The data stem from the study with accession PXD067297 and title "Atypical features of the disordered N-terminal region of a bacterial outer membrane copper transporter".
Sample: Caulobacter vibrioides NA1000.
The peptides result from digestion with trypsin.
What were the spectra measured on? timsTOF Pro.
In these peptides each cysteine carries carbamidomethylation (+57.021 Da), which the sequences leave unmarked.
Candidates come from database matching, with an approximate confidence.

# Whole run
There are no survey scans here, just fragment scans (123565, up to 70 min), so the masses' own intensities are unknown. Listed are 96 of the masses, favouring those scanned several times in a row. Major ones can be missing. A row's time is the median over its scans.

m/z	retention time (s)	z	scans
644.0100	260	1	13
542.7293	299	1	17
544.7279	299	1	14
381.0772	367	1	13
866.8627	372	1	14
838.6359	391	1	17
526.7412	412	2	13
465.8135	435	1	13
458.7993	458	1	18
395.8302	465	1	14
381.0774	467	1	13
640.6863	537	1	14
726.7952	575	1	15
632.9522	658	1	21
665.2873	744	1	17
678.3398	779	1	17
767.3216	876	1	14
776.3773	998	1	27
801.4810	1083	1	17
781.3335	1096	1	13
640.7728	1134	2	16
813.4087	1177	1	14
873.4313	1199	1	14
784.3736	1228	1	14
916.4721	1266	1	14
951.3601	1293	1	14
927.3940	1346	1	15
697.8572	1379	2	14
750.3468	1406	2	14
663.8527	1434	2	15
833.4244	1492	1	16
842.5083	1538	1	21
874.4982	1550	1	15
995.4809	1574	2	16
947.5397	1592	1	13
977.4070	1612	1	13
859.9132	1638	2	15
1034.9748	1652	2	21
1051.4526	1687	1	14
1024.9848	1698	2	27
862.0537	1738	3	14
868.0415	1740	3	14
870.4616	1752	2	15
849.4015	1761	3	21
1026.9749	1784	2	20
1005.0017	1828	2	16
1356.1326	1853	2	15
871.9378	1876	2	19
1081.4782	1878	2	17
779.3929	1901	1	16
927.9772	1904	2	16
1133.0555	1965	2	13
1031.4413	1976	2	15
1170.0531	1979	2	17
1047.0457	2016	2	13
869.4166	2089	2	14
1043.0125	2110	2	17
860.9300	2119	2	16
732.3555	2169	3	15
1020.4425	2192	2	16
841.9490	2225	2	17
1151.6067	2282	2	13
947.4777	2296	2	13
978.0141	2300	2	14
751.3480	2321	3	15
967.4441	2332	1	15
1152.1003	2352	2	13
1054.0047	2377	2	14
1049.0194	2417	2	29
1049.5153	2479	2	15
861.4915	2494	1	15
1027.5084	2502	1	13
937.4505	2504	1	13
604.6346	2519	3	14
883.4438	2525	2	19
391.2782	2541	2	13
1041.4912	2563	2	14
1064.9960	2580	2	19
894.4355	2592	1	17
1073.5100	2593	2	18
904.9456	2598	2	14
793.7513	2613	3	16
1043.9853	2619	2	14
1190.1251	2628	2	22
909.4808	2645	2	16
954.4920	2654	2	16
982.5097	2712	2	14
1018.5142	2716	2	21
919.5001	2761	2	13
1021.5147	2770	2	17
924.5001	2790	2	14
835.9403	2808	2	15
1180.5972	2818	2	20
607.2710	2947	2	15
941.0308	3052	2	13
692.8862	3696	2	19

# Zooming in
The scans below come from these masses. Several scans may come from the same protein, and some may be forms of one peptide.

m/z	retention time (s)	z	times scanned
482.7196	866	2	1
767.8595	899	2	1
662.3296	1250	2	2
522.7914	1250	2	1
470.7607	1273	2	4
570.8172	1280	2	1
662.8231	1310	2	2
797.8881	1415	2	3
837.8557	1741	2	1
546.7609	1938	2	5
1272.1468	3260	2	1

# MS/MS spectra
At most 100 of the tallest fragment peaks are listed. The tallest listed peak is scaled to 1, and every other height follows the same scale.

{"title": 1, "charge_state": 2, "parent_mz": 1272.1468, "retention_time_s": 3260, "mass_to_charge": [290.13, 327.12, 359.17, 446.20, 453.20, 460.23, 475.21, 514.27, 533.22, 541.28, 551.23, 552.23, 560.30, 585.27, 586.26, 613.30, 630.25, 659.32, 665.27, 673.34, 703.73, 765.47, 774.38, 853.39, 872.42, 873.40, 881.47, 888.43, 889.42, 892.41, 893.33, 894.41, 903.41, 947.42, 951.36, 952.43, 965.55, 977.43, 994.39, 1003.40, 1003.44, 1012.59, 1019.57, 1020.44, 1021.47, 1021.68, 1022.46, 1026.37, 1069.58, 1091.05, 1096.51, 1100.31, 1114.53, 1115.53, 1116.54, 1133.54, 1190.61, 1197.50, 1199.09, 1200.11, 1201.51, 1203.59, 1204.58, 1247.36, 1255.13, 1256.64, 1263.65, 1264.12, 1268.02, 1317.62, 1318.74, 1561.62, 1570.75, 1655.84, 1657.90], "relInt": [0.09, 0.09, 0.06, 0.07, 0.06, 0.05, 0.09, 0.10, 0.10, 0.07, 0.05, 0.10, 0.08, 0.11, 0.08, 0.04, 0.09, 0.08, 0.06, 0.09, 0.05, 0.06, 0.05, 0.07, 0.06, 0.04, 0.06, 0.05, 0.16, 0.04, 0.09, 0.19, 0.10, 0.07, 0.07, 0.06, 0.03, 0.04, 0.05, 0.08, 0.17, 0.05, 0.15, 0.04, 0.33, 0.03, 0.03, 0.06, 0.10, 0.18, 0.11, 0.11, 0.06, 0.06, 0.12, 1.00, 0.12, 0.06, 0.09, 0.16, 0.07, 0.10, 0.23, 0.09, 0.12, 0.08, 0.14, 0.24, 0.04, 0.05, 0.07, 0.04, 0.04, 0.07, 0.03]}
Best candidate: MLNSINTNPGALLALQNLNSTNTE
Est. probability: 90%
From: Flagellin FljL (fljL, P18914)
Assigned peaks: 359.17 b3, 446.20 b4, 533.22 y5-H2O, 541.28 b5-H2O, 551.23 y5, 665.27 y6, 673.34 b6, 774.38 b7, 888.43 b8, 892.41 y8, 1003.44 y9-NH3, 1020.44 y9, 1096.51 b11-NH3, 1115.53 y10-H2O, 1116.54 y10-NH3, 1133.54 y10, 1204.58 y11, 1263.65 precursor-NH3 2+, 1655.84 y16

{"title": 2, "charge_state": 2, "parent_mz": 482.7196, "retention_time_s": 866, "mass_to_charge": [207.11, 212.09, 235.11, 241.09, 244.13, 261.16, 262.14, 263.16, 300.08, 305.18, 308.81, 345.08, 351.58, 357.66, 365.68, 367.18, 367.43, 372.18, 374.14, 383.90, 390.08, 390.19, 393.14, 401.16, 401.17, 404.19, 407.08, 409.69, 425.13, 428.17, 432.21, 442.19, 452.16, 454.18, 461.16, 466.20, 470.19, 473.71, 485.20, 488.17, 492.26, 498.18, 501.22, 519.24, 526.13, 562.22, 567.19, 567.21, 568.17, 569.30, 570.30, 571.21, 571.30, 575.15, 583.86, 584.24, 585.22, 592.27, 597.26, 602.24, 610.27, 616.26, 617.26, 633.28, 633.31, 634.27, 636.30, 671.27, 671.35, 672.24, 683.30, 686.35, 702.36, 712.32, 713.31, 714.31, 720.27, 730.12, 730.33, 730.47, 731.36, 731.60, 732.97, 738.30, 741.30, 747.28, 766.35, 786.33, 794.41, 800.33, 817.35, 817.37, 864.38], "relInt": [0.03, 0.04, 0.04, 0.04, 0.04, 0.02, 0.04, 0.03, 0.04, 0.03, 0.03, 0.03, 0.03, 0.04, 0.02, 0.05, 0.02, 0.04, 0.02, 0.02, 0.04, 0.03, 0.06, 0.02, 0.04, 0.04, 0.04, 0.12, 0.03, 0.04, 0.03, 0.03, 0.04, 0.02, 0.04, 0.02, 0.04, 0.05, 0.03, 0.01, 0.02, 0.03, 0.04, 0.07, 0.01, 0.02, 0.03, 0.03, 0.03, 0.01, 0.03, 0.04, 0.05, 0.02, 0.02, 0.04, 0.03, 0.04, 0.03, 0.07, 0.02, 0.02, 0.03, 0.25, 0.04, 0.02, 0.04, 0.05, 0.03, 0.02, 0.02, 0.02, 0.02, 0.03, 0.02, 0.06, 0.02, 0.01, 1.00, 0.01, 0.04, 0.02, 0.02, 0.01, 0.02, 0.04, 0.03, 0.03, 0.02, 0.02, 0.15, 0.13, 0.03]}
Best candidate: FSPNEQN(+0.98)K
Est. probability: 80%
Close rivals: FSPNEQ(+0.98)NK, probability 15%
From: Glutamyl endopeptidase (sspA, P0C1U8, Staphylococcus aureus), a common contaminant
Assigned peaks (first sequence): 207.11 a2, 235.11 b2, 244.13 y2-H2O, 262.14 y2, 372.18 y3-H2O, 390.19 y3, 473.71 precursor-H2O 2+, 501.22 y4-H2O, 519.24 y4, 616.26 y5-NH3, 633.28 y5, 712.32 y6-H2O, 713.31 y6-NH3, 730.33 y6, 800.33 b7-H2O, 817.37 y7

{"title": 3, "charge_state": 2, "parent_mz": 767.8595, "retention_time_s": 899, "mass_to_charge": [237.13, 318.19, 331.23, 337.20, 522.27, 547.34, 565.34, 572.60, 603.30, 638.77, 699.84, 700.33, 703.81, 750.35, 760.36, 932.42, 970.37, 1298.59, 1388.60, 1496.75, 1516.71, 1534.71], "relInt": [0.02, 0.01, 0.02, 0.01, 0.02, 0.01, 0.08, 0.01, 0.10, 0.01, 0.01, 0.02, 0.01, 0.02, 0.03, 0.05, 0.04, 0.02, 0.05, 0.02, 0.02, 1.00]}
Best candidate: HVVDATHGDPHALK with a potassium ion in place of a proton (+37.956 Da) (unlocalised)
Est. probability: 40%
Close rivals: something else, probability 60%
From: Glutamyl endopeptidase (sspA, P0C1U8, Staphylococcus aureus), a common contaminant, if the peptide is right
Assigned peaks: 237.13 b2, 318.19 b3-H2O, 331.23 y3, 522.27 b5, 565.34 y5, 760.36 b7, 970.37 b9, 1298.59 y12, 1388.60 b13, 1534.71 precursor

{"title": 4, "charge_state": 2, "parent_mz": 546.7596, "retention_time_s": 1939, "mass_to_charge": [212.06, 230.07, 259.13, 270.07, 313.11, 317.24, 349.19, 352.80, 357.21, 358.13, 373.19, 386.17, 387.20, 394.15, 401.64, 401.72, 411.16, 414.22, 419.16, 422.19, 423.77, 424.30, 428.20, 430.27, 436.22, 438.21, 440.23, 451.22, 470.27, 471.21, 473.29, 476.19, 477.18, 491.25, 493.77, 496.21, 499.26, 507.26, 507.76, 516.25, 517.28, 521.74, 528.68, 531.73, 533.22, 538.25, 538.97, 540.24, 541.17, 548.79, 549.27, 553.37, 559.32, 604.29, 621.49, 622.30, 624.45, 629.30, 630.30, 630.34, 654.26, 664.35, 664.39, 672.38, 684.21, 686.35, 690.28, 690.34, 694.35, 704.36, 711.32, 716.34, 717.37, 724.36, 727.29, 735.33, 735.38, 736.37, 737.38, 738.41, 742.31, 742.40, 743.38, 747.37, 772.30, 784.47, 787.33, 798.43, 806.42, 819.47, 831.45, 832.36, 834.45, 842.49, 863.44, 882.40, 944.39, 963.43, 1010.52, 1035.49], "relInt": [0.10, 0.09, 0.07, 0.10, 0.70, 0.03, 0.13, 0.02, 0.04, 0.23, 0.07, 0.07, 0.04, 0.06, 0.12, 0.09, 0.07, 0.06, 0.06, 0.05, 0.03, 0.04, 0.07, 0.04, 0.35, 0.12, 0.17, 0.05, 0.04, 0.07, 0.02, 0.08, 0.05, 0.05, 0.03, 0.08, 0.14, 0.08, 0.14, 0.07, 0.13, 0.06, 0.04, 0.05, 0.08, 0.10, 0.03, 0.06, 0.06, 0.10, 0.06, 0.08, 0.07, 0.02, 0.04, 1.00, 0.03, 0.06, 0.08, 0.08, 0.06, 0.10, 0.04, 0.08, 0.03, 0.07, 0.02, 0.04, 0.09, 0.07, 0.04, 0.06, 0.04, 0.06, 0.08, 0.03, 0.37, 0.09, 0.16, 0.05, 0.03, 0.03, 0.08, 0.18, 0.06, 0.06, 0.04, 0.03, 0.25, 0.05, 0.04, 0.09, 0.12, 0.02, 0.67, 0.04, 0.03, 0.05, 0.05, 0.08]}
Best candidate: DNGAIWSMAK
Est. probability: 99%
From: Flagellin FljL (fljL, P18914)
Assigned peaks: 212.06 b2-H2O, 230.07 b2, 270.07 b3-NH3, 349.19 y3, 358.13 b4, 387.20 internal IWS, 436.22 y4, 471.21 b5, 476.19 internal WSMA, 538.25 precursor-NH3 2+, 604.29 y5-H2O, 622.30 y5, 717.37 y6-H2O, 727.29 b7-NH3, 735.38 y6, 806.42 y7, 863.44 y8

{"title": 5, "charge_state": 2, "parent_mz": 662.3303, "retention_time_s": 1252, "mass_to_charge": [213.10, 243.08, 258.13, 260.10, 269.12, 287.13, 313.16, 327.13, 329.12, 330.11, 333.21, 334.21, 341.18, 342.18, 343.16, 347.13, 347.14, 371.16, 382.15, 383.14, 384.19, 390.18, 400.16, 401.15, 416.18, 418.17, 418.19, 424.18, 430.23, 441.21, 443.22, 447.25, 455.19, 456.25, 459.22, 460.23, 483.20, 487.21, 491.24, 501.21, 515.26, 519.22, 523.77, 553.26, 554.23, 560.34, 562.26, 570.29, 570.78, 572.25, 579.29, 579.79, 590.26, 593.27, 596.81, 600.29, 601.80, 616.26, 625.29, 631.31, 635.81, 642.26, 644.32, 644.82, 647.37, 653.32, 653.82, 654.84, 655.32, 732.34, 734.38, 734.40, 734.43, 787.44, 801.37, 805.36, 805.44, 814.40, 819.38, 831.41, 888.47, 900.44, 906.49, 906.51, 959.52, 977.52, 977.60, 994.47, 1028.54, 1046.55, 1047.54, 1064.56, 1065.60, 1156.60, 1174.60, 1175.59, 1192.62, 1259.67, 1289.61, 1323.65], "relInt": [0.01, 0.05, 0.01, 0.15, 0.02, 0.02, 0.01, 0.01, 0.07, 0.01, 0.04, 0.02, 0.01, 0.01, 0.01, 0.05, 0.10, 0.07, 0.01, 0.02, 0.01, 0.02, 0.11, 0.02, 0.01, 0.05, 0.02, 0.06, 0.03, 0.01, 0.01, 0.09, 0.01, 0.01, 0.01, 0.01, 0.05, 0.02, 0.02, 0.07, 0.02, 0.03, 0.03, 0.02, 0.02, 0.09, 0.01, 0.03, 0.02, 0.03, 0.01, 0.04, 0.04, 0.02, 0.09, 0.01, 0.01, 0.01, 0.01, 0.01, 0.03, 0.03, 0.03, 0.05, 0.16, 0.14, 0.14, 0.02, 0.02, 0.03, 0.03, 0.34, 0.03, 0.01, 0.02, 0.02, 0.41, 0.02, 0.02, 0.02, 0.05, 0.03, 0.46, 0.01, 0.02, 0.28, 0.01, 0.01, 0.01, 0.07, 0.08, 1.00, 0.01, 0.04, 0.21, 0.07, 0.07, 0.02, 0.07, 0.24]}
Best candidate: MQSATASSLNSVK
Est. probability: 99%
From: Flagellin FljL (fljL, P18914)
Assigned peaks: 243.08 b2-NH3, 260.10 b2, 269.12 internal QSA-H2O, 287.13 internal QSA, 329.12 b3-H2O, 330.11 b3-NH3, 333.21 y3, 347.14 b3, 390.18 a4, 400.16 b4-H2O, 401.15 b4-NH3, 418.17 b4, 430.23 y4-NH3, 447.25 y4, 501.21 b5-H2O, 519.22 b5, 523.77 y11-H2O 2+, 560.34 y5, 562.26 a6, 572.25 b6-H2O, 590.26 b6, 596.81 y12 2+, 647.37 y6, 653.32 precursor-H2O 2+, 653.82 precursor-NH3 2+, 734.40 y7, 805.44 y8, 888.47 y9-H2O, 906.49 y9, 959.52 y10-H2O, 977.52 y10, 1046.55 y11-H2O, 1047.54 y11-NH3, 1064.56 y11, 1174.60 y12-H2O, 1175.59 y12-NH3, 1192.62 y12, 1323.65 precursor

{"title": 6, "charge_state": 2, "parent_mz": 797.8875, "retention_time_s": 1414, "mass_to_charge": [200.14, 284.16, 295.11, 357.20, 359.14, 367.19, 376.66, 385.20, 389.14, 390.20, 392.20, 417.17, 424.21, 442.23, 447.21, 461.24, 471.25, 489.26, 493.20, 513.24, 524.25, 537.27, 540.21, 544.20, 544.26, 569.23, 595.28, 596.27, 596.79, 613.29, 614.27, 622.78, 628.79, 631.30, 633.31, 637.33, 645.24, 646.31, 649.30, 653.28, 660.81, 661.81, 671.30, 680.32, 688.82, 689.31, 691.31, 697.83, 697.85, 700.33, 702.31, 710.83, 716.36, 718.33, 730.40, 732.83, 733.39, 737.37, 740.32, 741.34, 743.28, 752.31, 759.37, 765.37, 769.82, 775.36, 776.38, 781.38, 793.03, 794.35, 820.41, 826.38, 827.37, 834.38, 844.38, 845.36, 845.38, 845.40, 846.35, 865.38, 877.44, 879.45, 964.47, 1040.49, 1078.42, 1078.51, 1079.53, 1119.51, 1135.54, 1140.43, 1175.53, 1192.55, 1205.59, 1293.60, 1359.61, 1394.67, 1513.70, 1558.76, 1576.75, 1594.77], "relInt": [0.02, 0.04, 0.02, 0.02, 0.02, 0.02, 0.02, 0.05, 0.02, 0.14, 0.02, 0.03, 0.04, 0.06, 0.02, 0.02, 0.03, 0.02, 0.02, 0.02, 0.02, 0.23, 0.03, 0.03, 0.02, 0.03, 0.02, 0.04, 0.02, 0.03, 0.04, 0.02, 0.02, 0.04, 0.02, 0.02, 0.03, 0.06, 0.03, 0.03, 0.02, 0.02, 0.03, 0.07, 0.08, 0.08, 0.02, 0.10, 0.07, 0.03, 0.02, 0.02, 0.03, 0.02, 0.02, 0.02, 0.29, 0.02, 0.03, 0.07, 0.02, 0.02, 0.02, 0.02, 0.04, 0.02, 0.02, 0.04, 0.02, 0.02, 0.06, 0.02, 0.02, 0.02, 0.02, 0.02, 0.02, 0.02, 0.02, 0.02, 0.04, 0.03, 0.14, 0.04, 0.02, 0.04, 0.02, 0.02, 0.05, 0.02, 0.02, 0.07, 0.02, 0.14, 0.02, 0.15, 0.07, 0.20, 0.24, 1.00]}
Best candidate: LSTTGGNSGSPVFNEK
Est. probability: 99%
From: Glutamyl endopeptidase (sspA, P0C1U8, Staphylococcus aureus), a common contaminant
Assigned peaks: 284.16 b3-H2O, 385.20 b4-H2O, 390.20 y3, 442.23 b5-H2O, 537.27 y4, 596.79 y12 2+, 613.29 b7-H2O, 614.27 b7-NH3, 631.30 b7, 688.82 y14-H2O 2+, 689.31 y14-NH3 2+, 697.83 y14 2+, 700.33 b8-H2O, 716.36 y6-NH3, 718.33 b8, 732.83 y15-NH3 2+, 733.39 y6, 741.34 y15 2+, 775.36 b9, 820.41 y7, 844.38 b10-H2O, 845.36 b10-NH3, 877.44 y8, 964.47 y9, 1040.49 b12-H2O, 1078.51 y10, 1135.54 y11, 1175.53 y12-NH3, 1192.55 y12, 1205.59 b13, 1293.60 y13, 1394.67 y14, 1594.77 precursor

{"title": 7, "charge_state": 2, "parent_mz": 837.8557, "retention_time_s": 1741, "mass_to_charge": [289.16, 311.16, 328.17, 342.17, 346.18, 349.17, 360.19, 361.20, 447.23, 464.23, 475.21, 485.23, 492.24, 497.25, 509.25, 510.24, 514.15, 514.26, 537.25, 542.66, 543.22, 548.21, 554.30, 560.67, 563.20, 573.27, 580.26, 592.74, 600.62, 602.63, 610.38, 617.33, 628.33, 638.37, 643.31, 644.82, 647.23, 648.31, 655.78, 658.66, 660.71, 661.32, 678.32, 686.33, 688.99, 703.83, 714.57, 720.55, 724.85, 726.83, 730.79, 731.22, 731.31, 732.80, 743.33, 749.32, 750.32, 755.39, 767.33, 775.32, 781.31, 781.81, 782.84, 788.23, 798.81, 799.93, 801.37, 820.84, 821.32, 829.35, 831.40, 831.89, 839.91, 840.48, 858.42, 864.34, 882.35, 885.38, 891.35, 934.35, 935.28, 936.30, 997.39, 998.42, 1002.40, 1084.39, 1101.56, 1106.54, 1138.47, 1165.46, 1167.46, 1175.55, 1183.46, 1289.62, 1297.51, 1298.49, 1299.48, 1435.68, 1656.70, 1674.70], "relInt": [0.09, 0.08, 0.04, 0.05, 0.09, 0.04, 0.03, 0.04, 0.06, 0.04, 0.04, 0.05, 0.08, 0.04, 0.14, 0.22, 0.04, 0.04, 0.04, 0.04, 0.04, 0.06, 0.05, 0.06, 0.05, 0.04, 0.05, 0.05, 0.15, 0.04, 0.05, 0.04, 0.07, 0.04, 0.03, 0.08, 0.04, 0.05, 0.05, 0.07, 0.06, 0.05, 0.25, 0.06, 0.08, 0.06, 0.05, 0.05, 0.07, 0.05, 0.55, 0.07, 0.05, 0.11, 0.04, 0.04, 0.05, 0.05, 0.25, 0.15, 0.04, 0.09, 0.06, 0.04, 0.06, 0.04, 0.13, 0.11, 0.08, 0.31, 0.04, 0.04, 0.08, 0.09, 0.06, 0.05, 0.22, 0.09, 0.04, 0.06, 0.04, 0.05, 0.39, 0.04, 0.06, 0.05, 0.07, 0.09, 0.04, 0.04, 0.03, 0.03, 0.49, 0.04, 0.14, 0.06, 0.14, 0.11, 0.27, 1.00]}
Best candidate: LTYNWDDEEYGGGR
Est. probability: 99%
From: Lactoylglutathione lyase (CCNA_01375, A0A0H3C7Y0)
Assigned peaks: 289.16 y3, 328.17 y4-H2O, 346.18 y4, 360.19 b3-H2O, 492.24 b4, 509.25 y5, 678.32 b5, 730.79 y12 2+, 749.32 y7-H2O, 767.33 y7, 781.31 y13 2+, 829.35 precursor-NH3 2+, 864.34 y8-H2O, 882.35 y8, 891.35 b7-NH3, 997.39 y9, 1165.46 y10-H2O, 1183.46 y10, 1297.51 y11, 1674.70 precursor

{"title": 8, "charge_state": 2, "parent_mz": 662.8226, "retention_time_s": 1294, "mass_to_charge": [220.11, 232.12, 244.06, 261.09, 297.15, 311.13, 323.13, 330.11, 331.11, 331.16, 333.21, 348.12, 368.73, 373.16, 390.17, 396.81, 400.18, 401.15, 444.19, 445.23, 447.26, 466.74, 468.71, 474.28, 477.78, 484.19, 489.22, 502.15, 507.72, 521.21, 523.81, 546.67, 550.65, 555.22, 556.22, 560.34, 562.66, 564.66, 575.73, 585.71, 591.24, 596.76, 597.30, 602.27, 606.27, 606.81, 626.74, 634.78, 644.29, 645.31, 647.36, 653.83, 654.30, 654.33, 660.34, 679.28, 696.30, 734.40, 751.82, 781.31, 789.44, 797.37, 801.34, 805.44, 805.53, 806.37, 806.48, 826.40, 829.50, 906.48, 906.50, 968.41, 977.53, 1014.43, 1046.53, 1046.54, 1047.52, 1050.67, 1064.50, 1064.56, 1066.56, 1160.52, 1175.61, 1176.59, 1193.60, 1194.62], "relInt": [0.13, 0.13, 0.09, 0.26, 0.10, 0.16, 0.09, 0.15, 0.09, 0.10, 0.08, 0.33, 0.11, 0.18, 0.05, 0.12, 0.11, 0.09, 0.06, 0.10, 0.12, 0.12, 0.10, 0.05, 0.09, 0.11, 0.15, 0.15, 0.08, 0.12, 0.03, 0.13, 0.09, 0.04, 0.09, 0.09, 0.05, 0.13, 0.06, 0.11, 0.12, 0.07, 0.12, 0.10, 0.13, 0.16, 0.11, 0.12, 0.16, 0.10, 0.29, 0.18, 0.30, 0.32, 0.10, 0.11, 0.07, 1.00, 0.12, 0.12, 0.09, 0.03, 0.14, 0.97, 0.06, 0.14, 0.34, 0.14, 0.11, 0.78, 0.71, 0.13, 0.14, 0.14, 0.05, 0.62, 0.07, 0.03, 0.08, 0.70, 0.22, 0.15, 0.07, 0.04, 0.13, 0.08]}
Relative to scan 5, the neutral mass is about 0.98 Da heavier. Recurring here: that scan's y4, y5, y6, y7, y8, y9, y10 and y11. Moved by the same mass, divided by the ion's charge: scan 5's b2 to 261.09, b3 to 348.12, b6 to 591.24, y12 to 1193.60, y12 2+ to 597.30.
Best candidate: MQ(+0.98)SATASSLNSVK
Est. probability: 99%
From: Flagellin FljL (fljL, P18914)
Assigned peaks: 244.06 b2-NH3, 261.09 b2, 330.11 b3-H2O, 331.16 internal SATA, 333.21 y3, 348.12 b3, 401.15 b4-H2O, 445.23 y9-NH3 2+, 447.26 y4, 560.34 y5, 591.24 b6, 597.30 y12 2+, 647.36 y6, 654.30 precursor-NH3 2+, 734.40 y7, 805.44 y8, 906.48 y9, 977.53 y10, 1046.54 y11-H2O, 1047.52 y11-NH3, 1064.56 y11, 1160.52 b12-H2O, 1175.61 y12-H2O, 1176.59 y12-NH3, 1193.60 y12

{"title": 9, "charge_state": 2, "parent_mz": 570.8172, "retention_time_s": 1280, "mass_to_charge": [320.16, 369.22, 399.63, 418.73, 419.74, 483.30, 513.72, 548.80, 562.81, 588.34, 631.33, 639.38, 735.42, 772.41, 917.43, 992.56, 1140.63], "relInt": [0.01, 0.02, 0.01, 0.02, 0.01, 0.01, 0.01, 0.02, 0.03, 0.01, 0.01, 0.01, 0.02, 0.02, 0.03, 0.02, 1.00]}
Best candidate: MGVTINRPPR
Est. probability: 60%
Close rivals: something else, probability 40%
From: Lactoylglutathione lyase (CCNA_01375, A0A0H3C7Y0), if the peptide is right
Assigned peaks: 369.22 y3, 639.38 y5, 735.42 y6-NH3, 772.41 b7, 992.56 y9-NH3, 1140.63 precursor

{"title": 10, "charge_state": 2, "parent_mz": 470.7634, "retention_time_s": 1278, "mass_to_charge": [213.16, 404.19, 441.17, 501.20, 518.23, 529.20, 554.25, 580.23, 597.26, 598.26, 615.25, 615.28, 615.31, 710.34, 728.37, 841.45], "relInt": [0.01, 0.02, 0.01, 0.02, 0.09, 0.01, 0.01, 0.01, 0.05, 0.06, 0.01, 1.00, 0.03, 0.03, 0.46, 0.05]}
Best candidate: VILPNNDR
Est. probability: 99%
From: Glutamyl endopeptidase (sspA, P0C1U8, Staphylococcus aureus), a common contaminant
Assigned peaks: 213.16 b2, 404.19 y3, 441.17 internal PNND, 501.20 y4-NH3, 518.23 y4, 598.26 y5-NH3, 615.28 y5, 728.37 y6, 841.45 y7

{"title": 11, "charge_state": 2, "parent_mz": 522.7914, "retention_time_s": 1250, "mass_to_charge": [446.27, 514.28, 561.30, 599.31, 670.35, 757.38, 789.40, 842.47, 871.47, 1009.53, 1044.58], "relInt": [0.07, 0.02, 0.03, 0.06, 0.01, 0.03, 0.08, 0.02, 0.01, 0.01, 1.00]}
Best candidate: VRDLDASLR
Est. probability: 99%
From: Lactoylglutathione lyase (CCNA_01375, A0A0H3C7Y0)
Assigned peaks: 446.27 y4, 514.28 precursor-NH3 2+, 561.30 y5, 599.31 b5, 670.35 b6, 757.38 b7, 789.40 y7, 1044.58 precursor

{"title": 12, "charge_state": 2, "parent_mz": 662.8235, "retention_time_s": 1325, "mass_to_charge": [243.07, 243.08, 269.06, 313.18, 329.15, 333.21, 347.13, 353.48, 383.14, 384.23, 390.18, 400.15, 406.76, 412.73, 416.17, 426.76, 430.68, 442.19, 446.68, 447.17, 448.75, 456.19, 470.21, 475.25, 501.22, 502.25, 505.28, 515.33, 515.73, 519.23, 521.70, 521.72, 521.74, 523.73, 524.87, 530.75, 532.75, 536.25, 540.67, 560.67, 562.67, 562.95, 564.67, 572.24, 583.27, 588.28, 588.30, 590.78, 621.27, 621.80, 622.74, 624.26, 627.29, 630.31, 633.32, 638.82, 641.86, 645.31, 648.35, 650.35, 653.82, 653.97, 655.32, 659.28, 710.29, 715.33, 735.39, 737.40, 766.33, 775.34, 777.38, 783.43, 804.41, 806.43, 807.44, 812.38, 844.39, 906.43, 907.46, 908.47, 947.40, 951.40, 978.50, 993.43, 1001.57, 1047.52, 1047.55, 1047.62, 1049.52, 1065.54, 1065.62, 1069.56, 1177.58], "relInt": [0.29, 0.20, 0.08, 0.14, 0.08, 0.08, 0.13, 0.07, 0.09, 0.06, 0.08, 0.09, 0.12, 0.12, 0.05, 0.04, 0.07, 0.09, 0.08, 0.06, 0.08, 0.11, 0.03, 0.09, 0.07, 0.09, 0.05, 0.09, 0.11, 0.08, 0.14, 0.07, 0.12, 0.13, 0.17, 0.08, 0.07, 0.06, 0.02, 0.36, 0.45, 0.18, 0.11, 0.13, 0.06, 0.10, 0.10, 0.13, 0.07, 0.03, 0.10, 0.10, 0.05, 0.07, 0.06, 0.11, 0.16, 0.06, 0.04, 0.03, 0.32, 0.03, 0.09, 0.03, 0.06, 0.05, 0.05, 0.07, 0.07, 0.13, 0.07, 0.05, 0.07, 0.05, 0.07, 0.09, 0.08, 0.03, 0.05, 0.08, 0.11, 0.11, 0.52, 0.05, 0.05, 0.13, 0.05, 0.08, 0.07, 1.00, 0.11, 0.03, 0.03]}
Relative to scan 5, the neutral mass is about 0.99 Da heavier. Recurring here: scan 5's b3, b5 and y3. Moved by the same mass: that scan's y6 to 648.35, y7 to 735.39, y8 to 806.43, y9 to 907.46, y10 to 978.50.
Best candidate: MQSATASSLN(+0.98)SVK
Est. probability: 95%
From: Flagellin FljL (fljL, P18914)
Assigned peaks: 243.08 b2-NH3, 333.21 y3, 347.13 b3, 501.22 b5-H2O, 519.23 b5, 572.24 b6-H2O, 588.30 y12-H2O 2+, 648.35 y6, 653.82 precursor-H2O 2+, 659.28 b7-H2O, 735.39 y7, 806.43 y8, 907.46 y9, 978.50 y10, 1047.52 y11-H2O, 1065.54 y11

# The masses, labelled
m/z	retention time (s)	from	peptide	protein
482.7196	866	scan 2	FSPNEQN(+0.98)K (site uncertain)	sspA of Staphylococcus aureus, a contaminant
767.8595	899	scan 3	HVVDATHGDPHALK plus a potassium ion in place of a proton (+37.956 Da), site not determined (only a guess)	sspA of Staphylococcus aureus, a contaminant, if the peptide is right
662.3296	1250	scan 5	MQSATASSLNSVK	fljL
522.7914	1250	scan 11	VRDLDASLR	Lactoylglutathione lyase (A0A0H3C7Y0)
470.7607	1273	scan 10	VILPNNDR	sspA of Staphylococcus aureus, a contaminant
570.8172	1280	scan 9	MGVTINRPPR (uncertain)	Lactoylglutathione lyase (A0A0H3C7Y0), if the peptide is right
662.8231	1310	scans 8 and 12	MQ(+0.98)SATASSLNSVK	fljL
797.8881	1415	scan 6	LSTTGGNSGSPVFNEK	sspA of Staphylococcus aureus, a contaminant
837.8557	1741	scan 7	LTYNWDDEEYGGGR	Lactoylglutathione lyase (A0A0H3C7Y0)
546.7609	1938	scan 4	DNGAIWSMAK	fljL
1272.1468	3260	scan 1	MLNSINTNPGALLALQNLNSTNTE	fljL

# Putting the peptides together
- Scans 1, 4, 5, 8 and 12: 3 peptides of Flagellin FljL (fljL, P18914). These scans cover residues 1-24 and 43-65 of its 273 residues.
- Scans 2, 6 and 10: 3 peptides of Glutamyl endopeptidase (sspA, P0C1U8, Staphylococcus aureus), a common contaminant. These scans cover residues 69-76, 167-174 and 230-245 of its 336 residues. Scan 3 may belong here too.
- Scans 7 and 11: 2 peptides of Lactoylglutathione lyase (CCNA_01375, A0A0H3C7Y0). These scans cover residues 10-18 and 63-76 of its 145 residues. Scan 9 may belong here too.